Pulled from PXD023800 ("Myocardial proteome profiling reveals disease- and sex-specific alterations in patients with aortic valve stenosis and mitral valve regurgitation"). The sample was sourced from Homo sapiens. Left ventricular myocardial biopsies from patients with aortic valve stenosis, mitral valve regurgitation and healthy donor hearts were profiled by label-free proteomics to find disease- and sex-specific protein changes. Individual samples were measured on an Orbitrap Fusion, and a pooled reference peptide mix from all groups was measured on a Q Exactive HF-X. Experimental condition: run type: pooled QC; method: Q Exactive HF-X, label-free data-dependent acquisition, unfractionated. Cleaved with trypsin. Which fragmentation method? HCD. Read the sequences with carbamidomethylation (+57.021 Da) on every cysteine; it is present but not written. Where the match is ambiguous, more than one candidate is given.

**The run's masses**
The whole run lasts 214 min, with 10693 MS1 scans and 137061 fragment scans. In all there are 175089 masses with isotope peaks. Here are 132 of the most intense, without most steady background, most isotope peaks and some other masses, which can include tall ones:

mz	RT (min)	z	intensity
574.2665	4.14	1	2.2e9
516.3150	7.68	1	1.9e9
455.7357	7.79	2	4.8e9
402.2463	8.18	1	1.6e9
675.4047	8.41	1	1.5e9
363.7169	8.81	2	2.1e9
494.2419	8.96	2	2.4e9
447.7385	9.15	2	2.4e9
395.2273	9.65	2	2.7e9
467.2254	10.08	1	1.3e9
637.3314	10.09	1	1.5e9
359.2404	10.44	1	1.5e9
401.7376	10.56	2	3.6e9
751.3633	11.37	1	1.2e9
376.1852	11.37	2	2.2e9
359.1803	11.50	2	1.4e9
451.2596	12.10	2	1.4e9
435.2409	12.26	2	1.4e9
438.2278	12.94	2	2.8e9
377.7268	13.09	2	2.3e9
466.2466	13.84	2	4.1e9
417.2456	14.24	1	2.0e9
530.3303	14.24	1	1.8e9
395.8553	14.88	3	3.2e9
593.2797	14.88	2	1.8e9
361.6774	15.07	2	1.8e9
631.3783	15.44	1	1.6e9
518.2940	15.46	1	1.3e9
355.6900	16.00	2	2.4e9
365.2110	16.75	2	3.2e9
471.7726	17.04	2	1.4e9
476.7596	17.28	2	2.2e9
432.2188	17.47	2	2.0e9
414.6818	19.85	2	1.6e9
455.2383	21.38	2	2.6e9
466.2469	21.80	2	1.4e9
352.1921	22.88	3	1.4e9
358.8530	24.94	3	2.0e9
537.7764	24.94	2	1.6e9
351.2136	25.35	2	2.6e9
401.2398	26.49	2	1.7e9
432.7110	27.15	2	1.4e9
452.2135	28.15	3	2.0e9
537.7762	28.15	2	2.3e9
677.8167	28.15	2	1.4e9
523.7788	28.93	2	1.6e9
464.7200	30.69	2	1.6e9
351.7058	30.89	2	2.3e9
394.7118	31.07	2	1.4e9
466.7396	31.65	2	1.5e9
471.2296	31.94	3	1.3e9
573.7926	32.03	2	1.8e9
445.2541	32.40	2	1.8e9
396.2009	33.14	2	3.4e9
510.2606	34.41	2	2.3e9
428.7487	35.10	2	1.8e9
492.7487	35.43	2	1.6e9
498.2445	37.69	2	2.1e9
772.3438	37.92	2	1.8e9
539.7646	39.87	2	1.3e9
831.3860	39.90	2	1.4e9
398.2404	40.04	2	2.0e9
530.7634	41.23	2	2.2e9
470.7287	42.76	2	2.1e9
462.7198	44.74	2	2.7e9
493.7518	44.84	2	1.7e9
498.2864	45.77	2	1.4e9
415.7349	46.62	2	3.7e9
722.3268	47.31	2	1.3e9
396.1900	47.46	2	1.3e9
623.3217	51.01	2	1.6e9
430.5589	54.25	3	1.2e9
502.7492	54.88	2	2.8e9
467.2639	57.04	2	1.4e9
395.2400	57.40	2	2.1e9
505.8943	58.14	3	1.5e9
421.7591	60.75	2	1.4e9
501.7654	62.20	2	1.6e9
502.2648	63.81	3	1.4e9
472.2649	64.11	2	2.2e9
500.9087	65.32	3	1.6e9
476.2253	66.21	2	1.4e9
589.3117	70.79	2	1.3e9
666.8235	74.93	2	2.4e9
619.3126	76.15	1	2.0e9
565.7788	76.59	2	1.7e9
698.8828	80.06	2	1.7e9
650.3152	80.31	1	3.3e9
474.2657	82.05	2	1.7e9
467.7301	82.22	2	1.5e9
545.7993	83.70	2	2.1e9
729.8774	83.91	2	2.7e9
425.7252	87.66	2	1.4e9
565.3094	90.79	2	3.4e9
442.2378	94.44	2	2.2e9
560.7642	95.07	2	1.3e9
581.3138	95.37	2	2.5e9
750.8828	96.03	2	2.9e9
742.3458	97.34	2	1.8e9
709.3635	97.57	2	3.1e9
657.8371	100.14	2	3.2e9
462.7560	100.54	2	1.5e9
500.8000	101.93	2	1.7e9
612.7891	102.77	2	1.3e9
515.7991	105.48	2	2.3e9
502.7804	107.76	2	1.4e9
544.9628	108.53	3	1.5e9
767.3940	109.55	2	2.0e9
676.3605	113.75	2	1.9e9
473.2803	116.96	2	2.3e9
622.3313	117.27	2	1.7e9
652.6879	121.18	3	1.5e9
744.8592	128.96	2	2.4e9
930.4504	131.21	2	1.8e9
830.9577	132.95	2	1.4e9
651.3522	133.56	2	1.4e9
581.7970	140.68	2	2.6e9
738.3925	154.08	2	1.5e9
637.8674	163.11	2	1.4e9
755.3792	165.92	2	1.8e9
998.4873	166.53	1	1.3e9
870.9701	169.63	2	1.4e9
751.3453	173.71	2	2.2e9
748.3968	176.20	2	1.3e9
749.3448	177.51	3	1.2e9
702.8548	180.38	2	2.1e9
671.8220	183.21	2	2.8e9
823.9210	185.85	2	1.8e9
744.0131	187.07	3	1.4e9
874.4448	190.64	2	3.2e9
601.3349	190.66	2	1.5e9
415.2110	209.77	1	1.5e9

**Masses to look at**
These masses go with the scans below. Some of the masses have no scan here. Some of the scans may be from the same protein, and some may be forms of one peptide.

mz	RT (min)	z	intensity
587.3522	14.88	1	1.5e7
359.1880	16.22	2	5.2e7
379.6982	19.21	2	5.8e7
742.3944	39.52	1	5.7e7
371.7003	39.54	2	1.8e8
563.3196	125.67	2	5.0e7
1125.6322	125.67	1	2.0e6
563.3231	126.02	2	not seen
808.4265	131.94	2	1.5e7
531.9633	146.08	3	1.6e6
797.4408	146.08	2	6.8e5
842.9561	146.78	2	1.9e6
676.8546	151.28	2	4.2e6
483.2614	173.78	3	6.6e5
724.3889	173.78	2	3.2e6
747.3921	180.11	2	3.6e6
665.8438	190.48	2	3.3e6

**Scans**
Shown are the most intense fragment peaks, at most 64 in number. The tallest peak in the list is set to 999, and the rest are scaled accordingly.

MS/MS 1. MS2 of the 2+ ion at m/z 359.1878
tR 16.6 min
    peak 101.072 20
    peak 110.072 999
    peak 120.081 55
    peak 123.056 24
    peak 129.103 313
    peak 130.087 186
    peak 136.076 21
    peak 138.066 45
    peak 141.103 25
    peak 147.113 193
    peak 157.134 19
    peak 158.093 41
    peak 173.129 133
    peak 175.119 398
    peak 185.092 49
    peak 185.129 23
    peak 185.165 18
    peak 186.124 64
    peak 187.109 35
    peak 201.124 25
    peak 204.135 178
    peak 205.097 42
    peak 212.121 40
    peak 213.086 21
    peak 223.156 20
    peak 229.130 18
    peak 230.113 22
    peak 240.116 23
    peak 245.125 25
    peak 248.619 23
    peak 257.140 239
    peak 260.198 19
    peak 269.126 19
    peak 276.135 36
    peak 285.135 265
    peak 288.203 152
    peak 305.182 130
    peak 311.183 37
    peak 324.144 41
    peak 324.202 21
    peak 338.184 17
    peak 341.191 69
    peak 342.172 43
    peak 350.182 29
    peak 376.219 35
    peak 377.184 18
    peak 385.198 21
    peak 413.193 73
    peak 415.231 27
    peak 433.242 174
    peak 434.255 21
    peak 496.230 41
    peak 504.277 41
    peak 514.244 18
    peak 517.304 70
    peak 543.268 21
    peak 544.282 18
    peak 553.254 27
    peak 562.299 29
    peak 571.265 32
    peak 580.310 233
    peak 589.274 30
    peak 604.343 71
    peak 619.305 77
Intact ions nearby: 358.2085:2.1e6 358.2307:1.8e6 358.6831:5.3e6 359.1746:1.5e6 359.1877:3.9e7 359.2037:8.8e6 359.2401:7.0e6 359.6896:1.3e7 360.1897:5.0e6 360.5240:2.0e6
Potential peptides:
1. HFGATGK: 99%
From: Myosin-7 (MYH7, P12883) (or a close relative)
Assigned peaks:
ion	m/z
y1	147.11
y2	204.14
y3	305.18
y4	376.22
y5	433.24
y6	580.31
b2	285.14
b4	413.19
b5	514.24
b6	571.27
y1-H2O	129.10
y1-NH3	130.09
y2-H2O	186.12
y2-NH3	187.11
y5-H2O	415.23
y6-H2O	562.30
b3-H2O	324.14
b5-H2O	496.23
b5-H2O^2	248.62
b6-H2O	553.25
a2	257.14
a4	385.20
a6	543.27
precursor-H2O^2	350.18
int(FG)	205.10
int(GAT)	230.11
int(FGA)	276.14
int(FGAT)	377.18
imm H	110.07
imm F	120.08

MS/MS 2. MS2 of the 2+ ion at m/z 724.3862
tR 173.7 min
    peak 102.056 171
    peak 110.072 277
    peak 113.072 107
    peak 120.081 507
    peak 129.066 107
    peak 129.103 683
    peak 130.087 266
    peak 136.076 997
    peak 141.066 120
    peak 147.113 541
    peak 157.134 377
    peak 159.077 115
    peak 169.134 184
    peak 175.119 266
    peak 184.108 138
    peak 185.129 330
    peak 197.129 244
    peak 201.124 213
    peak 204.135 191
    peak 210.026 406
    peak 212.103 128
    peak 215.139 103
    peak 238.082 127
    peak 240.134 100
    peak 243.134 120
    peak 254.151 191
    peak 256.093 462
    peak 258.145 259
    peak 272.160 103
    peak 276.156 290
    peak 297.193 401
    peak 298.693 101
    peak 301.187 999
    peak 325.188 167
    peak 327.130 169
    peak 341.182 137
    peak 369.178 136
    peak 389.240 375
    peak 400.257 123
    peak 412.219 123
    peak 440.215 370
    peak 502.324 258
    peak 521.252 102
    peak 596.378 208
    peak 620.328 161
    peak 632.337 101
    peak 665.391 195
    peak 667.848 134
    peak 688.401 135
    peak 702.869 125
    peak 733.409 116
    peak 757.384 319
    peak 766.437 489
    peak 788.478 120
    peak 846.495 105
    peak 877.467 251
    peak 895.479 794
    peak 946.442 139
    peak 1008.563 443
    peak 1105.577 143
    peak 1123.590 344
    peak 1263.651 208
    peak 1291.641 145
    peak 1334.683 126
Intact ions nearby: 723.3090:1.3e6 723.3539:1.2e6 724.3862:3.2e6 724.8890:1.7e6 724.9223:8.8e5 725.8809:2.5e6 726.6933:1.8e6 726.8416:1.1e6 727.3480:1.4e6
Potential peptides:
1. LASAD(-18.01)IETYLLEK: 85%
From: Myosin-7 (MYH7, P12883) (or a close relative)
Assigned peaks:
ion	m/z
y1	147.11
y2	276.16
y3	389.24
y4	502.32
y5	665.39
y6	766.44
y7	895.48
y8	1008.56
y9	1105.58
y11	1263.65
y12	1334.68
y12^2	667.85
b2	185.13
b3	272.16
b5	440.22
y1-H2O	129.10
y1-NH3	130.09
y2-H2O	258.15
y7-H2O	877.47
b3-H2O	254.15
b4-H2O	325.19
a2	157.13
a5	412.22
int(AS-H2O)	141.07
int(AS)	159.08
int(IE-CO)	215.14
int(SAD(-18.01)-H2O)	238.08
int(IE)	243.13
int(SAD(-18.01))	256.09
int(ASAD(-18.01))	327.13
int(SAD(-18.01)I)	369.18
imm E	102.06
imm Y	136.08

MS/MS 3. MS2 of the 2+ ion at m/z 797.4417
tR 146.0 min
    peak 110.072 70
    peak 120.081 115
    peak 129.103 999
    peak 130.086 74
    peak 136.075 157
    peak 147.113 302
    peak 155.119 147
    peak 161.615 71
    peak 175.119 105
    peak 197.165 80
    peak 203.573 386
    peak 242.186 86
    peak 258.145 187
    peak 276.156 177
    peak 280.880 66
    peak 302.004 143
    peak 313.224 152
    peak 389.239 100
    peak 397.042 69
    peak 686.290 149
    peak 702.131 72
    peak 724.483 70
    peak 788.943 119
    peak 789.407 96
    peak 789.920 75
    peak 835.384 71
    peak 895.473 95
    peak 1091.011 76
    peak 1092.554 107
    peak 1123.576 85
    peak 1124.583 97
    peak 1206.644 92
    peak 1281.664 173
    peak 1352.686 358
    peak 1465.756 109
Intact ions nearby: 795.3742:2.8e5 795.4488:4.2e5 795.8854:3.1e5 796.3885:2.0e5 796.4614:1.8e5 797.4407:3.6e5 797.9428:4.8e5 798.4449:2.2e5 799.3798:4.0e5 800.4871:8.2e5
Relative to scan 2, this peptide measures about 146.11 Da heavier. Recurring here: scan 2's y1, y2, y3 and y7.
Potential peptides:
1. KLASADIETYLLEK: 99%
From: Myosin-7 (MYH7, P12883) (or a close relative)
Assigned peaks:
ion	m/z
y1	147.11
y2	276.16
y3	389.24
y7	895.47
y9	1123.58
y11	1281.66
y12	1352.69
y13	1465.76
b2	242.19
b3	313.22
b10	1092.55
y1-H2O	129.10
y1-NH3	130.09
y2-H2O	258.15
precursor-NH3^2	788.94
imm Y	136.08
y9 13C	1124.58

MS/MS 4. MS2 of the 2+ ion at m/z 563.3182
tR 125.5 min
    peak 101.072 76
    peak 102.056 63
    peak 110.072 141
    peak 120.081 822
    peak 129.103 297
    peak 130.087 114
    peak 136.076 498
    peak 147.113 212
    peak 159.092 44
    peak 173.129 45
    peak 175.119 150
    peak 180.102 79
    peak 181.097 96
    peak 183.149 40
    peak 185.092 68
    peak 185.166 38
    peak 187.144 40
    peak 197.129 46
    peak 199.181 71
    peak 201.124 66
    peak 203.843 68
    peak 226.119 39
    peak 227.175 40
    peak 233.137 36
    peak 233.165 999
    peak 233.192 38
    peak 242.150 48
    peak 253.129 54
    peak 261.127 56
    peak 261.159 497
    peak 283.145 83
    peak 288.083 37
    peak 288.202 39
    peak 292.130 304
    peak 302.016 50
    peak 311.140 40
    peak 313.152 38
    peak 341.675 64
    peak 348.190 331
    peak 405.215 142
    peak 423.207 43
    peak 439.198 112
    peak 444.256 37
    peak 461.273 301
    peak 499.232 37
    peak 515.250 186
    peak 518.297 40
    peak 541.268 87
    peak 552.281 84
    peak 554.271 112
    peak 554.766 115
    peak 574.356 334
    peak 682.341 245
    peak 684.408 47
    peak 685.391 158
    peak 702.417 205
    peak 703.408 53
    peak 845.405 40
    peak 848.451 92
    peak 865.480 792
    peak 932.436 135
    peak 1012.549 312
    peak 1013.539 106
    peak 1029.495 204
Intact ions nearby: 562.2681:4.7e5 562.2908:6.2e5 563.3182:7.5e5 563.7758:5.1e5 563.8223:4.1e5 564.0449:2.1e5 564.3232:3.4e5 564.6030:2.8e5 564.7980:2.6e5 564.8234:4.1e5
Potential peptides:
1. IFYQILSNK: 99%
From: Myosin-7 (MYH7, P12883) (or a close relative)
Assigned peaks:
ion	m/z
y1	147.11
y3	348.19
y4	461.27
y5	574.36
y6	702.42
y8	1012.55
b2	261.16
b4	552.28
b7	865.48
y1-H2O	129.10
y1-NH3	130.09
y6-H2O	684.41
y6-NH3	685.39
b7-NH3	848.45
a2	233.17
int(LS-CO)	173.13
int(IL-CO)	199.18
int(LS)	201.12
int(IL)	227.18
int(QI)	242.15
int(FY-CO)	283.15
int(YQ)	292.13
int(FY)	311.14
int(YQI)	405.22
int(FYQ)	439.20
int(YQIL)	518.30
imm Q	101.07
imm F	120.08
imm Y	136.08

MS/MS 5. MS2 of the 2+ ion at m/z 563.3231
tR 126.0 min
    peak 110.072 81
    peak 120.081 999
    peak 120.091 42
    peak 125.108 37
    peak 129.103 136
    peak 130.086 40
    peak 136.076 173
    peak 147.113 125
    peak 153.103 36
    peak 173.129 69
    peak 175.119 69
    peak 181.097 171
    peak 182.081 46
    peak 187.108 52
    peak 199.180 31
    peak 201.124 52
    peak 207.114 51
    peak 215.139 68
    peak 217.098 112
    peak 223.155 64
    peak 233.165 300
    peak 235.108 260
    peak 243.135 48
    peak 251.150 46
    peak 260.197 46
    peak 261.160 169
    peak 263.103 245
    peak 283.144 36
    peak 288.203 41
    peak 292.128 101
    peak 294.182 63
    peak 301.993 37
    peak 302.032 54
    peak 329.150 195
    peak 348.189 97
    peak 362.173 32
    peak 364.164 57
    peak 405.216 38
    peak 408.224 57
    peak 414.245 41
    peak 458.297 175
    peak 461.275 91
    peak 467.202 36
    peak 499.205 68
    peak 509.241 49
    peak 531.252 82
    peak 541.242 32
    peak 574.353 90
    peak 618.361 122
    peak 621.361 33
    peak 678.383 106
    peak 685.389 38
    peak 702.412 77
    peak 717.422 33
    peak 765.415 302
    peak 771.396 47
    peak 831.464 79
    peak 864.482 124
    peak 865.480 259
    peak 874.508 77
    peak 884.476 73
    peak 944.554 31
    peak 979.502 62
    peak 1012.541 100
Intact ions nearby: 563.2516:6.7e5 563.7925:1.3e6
The same precursor as scan 4. The peaks in common include that scan's b2, b7, y1, y3, y4, y5, y6 and y8.
Potential peptides:
1. IFYQILSNK: 90%
From: Myosin-7 (MYH7, P12883) (or a close relative)
Assigned peaks:
ion	m/z
y1	147.11
y3	348.19
y4	461.28
y5	574.35
y6	702.41
y8	1012.54
b2	261.16
b7	865.48
y1-H2O	129.10
y1-NH3	130.09
y6-NH3	685.39
a2	233.17
imm F	120.08
imm Y	136.08

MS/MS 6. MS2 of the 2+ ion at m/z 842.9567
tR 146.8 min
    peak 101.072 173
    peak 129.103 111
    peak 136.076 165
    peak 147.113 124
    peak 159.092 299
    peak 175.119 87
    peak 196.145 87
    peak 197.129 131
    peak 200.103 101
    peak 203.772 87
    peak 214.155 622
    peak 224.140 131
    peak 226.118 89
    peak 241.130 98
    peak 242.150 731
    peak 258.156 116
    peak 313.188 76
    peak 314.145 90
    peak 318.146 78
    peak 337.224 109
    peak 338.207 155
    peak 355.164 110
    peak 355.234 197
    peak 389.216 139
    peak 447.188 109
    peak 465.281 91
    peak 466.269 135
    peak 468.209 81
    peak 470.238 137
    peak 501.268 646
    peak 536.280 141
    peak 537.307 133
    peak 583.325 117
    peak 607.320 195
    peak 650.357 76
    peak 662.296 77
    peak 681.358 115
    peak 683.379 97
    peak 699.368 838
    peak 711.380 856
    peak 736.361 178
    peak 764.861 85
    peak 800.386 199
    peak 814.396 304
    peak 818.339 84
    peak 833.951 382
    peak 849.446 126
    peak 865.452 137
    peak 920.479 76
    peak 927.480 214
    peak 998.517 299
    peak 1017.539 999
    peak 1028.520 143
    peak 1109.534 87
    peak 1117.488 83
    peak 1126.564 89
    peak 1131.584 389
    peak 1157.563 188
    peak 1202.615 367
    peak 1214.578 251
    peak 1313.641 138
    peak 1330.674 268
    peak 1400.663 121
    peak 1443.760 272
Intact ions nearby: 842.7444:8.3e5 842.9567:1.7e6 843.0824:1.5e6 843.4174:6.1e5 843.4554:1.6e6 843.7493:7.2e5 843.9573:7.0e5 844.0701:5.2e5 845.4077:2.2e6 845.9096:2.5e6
Potential peptides:
1. QIIQANPALEAFGNAK: 99%
From: Myosin-7 (MYH7, P12883) (or a close relative)
Assigned peaks:
ion	m/z
y1	147.11
y4	389.22
y5	536.28
y6	607.32
y7	736.36
y8	849.45
y9	920.48
y10	1017.54
y11	1131.58
y12	1202.62
y13	1330.67
y14	1443.76
b2	242.15
b3	355.23
y1-H2O	129.10
y13-NH3	1313.64
b2-H2O	224.14
b3-H2O	337.22
b3-NH3	338.21
b4-H2O	465.28
b4-NH3	466.27
b5-NH3	537.31
b6-H2O	650.36
a1	101.07
a2	214.16
precursor-H2O^2	833.95
int(QA)	200.10
int(IQA)	313.19
int(QAN)	314.15

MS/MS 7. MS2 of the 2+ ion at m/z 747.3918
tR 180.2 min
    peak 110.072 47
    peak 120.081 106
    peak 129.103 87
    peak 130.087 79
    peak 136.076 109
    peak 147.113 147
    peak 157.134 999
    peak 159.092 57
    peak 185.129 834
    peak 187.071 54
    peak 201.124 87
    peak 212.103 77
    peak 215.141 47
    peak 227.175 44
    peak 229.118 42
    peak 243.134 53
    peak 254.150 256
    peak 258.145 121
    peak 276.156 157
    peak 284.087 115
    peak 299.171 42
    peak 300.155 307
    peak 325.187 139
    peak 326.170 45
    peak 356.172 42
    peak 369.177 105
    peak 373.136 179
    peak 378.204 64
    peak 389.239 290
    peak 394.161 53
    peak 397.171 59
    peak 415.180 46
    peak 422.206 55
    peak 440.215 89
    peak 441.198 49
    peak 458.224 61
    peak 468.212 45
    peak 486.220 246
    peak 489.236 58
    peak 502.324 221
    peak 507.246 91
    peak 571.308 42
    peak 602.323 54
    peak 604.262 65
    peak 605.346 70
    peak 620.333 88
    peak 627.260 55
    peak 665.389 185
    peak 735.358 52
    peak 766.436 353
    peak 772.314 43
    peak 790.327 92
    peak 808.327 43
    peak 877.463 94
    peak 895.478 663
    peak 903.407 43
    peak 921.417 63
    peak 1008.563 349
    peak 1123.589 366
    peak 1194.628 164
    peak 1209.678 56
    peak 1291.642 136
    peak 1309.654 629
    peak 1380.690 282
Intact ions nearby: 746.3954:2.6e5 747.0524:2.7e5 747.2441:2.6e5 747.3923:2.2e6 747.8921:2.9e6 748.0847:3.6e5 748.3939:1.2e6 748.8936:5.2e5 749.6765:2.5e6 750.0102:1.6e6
Compared with scan 2, this peptide measures about 46.01 Da heavier. Recurring here: that scan's y1, y2, y3, y4, y5, y6, y7 and y8. Shifted by that mass: scan 2's b5 to 486.22, y11 to 1309.65, y12 to 1380.69.
Potential peptides:
1. LAS(+27.99)ADIETYLLEK: 90%
From: Myosin-7 (MYH7, P12883) (or a close relative)
Assigned peaks:
ion	m/z
y1	147.11
y2	276.16
y3	389.24
y4	502.32
y5	665.39
y6	766.44
y7	895.48
y8	1008.56
y9	1123.59
y10	1194.63
y11	1309.65
y12	1380.69
b2	185.13
b3	300.16
b5	486.22
y1-H2O	129.10
y1-NH3	130.09
y2-H2O	258.15
y7-H2O	877.46
y11-H2O	1291.64
b5-H2O	468.21
a2	157.13
a5	458.22
int(AS(+27.99))	187.07
int(DI-CO)	201.12
int(IE-CO)	215.14
int(LL)	227.18
int(DI)	229.12
int(IE)	243.13
int(AS(+27.99)AD)	373.14
int(TYL)	378.20
int(ETY)	394.16
int(S(+27.99)ADI)	415.18
int(IETY)	507.25
imm Y	136.08

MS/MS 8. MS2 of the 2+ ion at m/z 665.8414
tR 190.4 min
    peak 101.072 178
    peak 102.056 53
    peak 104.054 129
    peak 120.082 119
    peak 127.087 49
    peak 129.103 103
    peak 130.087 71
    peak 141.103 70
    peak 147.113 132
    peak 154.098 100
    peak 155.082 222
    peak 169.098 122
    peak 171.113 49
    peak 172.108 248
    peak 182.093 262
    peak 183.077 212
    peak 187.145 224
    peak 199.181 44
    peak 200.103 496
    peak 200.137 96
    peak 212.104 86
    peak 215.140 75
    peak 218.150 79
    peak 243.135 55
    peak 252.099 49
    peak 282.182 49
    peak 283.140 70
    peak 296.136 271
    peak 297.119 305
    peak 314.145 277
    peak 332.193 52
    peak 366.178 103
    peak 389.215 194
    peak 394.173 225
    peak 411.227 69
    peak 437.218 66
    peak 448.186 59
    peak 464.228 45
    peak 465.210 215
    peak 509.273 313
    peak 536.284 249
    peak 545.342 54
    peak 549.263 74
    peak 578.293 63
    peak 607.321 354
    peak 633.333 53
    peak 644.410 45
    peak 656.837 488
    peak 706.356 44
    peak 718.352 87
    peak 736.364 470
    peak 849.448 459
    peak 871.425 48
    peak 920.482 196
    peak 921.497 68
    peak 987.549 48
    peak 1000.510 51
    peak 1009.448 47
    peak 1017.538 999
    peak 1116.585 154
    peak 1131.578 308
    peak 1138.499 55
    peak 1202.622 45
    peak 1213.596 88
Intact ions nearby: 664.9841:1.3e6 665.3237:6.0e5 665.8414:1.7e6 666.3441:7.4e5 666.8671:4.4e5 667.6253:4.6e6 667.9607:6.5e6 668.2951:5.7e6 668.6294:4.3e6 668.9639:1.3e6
Against scan 6, this peptide measures about 354.23 Da lighter. The peaks in common include scan 6's y5, y6, y7, y8, y9, y10, y11 and y12.
Potential peptides:
1. QANPALEAFGNAK: 99%
From: Myosin-7 (MYH7, P12883) (or a close relative)
Assigned peaks:
ion	m/z
y1	147.11
y2	218.15
y3	332.19
y4	389.22
y5	536.28
y6	607.32
y7	736.36
y8	849.45
y9	920.48
y10	1017.54
y10^2	509.27
y11	1131.58
y12	1202.62
b2	200.10
b3	314.15
y1-H2O	129.10
y1-NH3	130.09
y7-H2O	718.35
y10-NH3	1000.51
b2-H2O	182.09
b2-NH3	183.08
b3-H2O	296.14
b3-NH3	297.12
b4-NH3	394.17
b5-H2O	464.23
b5-NH3	465.21
b6-NH3	578.29
b7-H2O	706.36
a1	101.07
a2	172.11
precursor-H2O^2	656.84
int(PA-CO)	141.10
int(PA)	169.10
int(NP)	212.10
int(LE-CO)	215.14
int(LE)	243.14
int(PAL)	282.18
int(ANP)	283.14
int(PALE)	411.23
imm E	102.06
imm F	120.08

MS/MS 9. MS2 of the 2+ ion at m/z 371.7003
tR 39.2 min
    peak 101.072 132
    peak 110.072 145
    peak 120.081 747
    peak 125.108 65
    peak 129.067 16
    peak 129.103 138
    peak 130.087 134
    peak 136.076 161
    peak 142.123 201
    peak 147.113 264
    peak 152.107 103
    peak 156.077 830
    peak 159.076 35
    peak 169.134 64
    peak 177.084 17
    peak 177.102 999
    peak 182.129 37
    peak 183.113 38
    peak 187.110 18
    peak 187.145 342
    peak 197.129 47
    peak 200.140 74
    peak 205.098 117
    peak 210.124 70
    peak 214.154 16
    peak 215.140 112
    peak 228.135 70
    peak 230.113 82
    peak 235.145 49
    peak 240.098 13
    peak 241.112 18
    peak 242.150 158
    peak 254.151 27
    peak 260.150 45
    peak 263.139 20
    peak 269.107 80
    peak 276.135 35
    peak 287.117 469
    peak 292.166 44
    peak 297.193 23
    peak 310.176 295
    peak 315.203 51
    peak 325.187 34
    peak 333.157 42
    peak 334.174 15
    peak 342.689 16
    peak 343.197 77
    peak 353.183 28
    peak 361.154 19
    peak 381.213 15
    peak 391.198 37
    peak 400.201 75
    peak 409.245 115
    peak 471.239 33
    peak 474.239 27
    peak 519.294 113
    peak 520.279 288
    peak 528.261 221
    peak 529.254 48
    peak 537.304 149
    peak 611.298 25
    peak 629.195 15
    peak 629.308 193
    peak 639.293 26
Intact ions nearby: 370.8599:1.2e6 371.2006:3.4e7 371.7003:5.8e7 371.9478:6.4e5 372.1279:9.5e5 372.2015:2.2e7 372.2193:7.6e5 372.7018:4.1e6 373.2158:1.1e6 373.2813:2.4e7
Potential peptides:
1. LTGAIMH: 99%
From: Myosin-7 (MYH7, P12883) (or a close relative)
Assigned peaks:
ion	m/z
y1	156.08
y2	287.12
y3	400.20
y4	471.24
y5	528.26
y6	629.31
b2	215.14
b4	343.20
y2-H2O	269.11
y6-H2O	611.30
b2-H2O	197.13
b3-H2O	254.15
b4-H2O	325.19
a2	187.15
a4	315.20
int(TGA)	230.11
int(GAI)	242.15
imm H	110.07

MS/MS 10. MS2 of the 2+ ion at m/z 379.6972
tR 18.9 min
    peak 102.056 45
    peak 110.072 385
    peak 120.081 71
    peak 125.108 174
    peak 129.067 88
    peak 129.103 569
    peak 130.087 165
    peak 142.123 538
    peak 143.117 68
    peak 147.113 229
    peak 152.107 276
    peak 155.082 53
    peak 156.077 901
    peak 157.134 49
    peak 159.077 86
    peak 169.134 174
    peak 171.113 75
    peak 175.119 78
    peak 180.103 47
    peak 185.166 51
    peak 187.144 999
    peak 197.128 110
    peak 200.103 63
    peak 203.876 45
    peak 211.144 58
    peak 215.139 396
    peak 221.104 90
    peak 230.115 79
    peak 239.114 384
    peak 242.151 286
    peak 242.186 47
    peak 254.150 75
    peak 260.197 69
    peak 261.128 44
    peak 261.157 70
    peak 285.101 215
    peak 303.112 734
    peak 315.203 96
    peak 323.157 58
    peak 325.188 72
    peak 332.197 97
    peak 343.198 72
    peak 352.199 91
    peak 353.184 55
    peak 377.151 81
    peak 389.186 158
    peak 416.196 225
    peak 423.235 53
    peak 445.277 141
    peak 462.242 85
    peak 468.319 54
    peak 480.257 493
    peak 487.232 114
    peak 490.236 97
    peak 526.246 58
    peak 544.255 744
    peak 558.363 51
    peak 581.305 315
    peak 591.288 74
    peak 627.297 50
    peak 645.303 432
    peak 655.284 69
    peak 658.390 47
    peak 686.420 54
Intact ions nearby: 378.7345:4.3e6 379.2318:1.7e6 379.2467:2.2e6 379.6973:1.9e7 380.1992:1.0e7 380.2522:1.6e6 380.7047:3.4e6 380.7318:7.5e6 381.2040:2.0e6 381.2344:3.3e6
Compared with scan 9, this peptide measures about 15.99 Da heavier. Recurring here: scan 9's b2, b4 and y1. Shifted by that mass: scan 9's y2 to 303.11, y3 to 416.20, y4 to 487.23, y5 to 544.26, y6 to 645.30.
Potential peptides:
1. LTGAIM(+15.99)H: 99%
From: Myosin-7 (MYH7, P12883) (or a close relative)
Assigned peaks:
ion	m/z
y1	156.08
y2	303.11
y3	416.20
y4	487.23
y5	544.26
y6	645.30
y6^2	323.16
b2	215.14
b4	343.20
y2-CH4SO	239.11
y2-H2O	285.10
y3-CH4SO	352.20
y4-CH4SO	423.24
y5-CH4SO	480.26
y6-CH4SO	581.31
y6-H2O	627.30
b2-H2O	197.13
b3-H2O	254.15
b4-H2O	325.19
a2	187.14
a4	315.20
int(GA)	129.07
int(TG)	159.08
int(TGA)	230.12
int(GAI)	242.15
int(IM(+15.99))	261.13
int(GAIM(+15.99))	389.19
imm H	110.07

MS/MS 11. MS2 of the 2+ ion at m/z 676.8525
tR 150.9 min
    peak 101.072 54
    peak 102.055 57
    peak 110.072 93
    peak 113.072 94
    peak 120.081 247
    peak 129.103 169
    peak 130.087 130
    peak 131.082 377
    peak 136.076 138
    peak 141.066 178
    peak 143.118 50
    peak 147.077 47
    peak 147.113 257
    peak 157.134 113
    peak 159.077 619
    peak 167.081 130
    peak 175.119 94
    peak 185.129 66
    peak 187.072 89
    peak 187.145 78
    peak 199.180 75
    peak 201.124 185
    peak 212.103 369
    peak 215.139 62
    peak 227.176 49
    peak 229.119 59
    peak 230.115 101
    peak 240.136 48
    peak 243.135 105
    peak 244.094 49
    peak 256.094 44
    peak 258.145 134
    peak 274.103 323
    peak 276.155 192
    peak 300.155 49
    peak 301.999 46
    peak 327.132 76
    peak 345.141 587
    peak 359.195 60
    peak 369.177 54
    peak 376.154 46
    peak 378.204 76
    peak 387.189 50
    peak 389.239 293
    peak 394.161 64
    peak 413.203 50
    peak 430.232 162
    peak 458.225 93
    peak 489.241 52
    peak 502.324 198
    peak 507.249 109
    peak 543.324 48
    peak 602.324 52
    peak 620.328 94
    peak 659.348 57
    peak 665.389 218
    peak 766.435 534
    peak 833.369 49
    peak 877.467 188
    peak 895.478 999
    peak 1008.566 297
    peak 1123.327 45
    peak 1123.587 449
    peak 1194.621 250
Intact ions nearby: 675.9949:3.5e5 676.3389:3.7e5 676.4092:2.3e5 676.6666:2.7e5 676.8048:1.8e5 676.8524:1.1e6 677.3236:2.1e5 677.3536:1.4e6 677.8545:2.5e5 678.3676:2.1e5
Against scan 3, this peptide measures about 241.18 Da lighter. Recurring here: scan 3's y1, y2, y3, y7 and y9.
Potential peptides:
1. ASADIETYLLEK: 99%
From: Myosin-7 (MYH7, P12883) (or a close relative)
Assigned peaks:
ion	m/z
y1	147.11
y2	276.16
y3	389.24
y4	502.32
y5	665.39
y6	766.44
y7	895.48
y8	1008.57
y9	1123.59
y10	1194.62
b2	159.08
b3	230.12
b4	345.14
b5	458.23
y1-H2O	129.10
y1-NH3	130.09
y2-H2O	258.15
y7-H2O	877.47
b2-H2O	141.07
b3-H2O	212.10
b4-H2O	327.13
b8-H2O	833.37
a2	131.08
a5	430.23
int(AD)	187.07
int(LL-CO)	199.18
int(DI-CO)	201.12
int(IE-CO)	215.14
int(LL)	227.18
int(DI)	229.12
int(IE)	243.14
int(SAD-H2O)	256.09
int(SAD)	274.10
int(ADI)	300.16
int(ETY-H2O)	376.15
int(TYL)	378.20
int(SADI)	387.19
int(ETY)	394.16
int(IETY)	507.25
imm E	102.06
imm Y	136.08

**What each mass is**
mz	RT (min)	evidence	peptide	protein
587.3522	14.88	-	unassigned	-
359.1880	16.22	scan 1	HFGATGK	MYH7 (or a close relative)
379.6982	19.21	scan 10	LTGAIM(+15.99)H	MYH7 (or a close relative)
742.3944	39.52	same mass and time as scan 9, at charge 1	LTGAIMH	MYH7 (or a close relative)
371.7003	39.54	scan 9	LTGAIMH	MYH7 (or a close relative)
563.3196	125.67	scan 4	IFYQILSNK	MYH7 (or a close relative)
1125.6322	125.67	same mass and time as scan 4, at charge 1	IFYQILSNK	MYH7 (or a close relative)
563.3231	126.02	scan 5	IFYQILSNK	MYH7 (or a close relative)
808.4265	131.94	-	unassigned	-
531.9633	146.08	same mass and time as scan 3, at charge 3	KLASADIETYLLEK	MYH7 (or a close relative)
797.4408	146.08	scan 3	KLASADIETYLLEK	MYH7 (or a close relative)
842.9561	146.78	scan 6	QIIQANPALEAFGNAK	MYH7 (or a close relative)
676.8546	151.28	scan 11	ASADIETYLLEK	MYH7 (or a close relative)
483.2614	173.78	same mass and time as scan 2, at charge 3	LASAD(-18.01)IETYLLEK	MYH7 (or a close relative)
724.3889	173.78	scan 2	LASAD(-18.01)IETYLLEK	MYH7 (or a close relative)
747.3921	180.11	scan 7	LAS(+27.99)ADIETYLLEK	MYH7 (or a close relative)
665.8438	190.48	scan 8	QANPALEAFGNAK	MYH7 (or a close relative)

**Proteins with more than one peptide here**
- Scans 1, 2, 3, 4, 5, 6, 7, 8, 9, 10 and 11: 8 peptides of Myosin-7 (MYH7, P12883). These scans cover residues 219-234, 251-270, 285-293 and 352-358 of its 1935 residues. Each could also come from a close relative.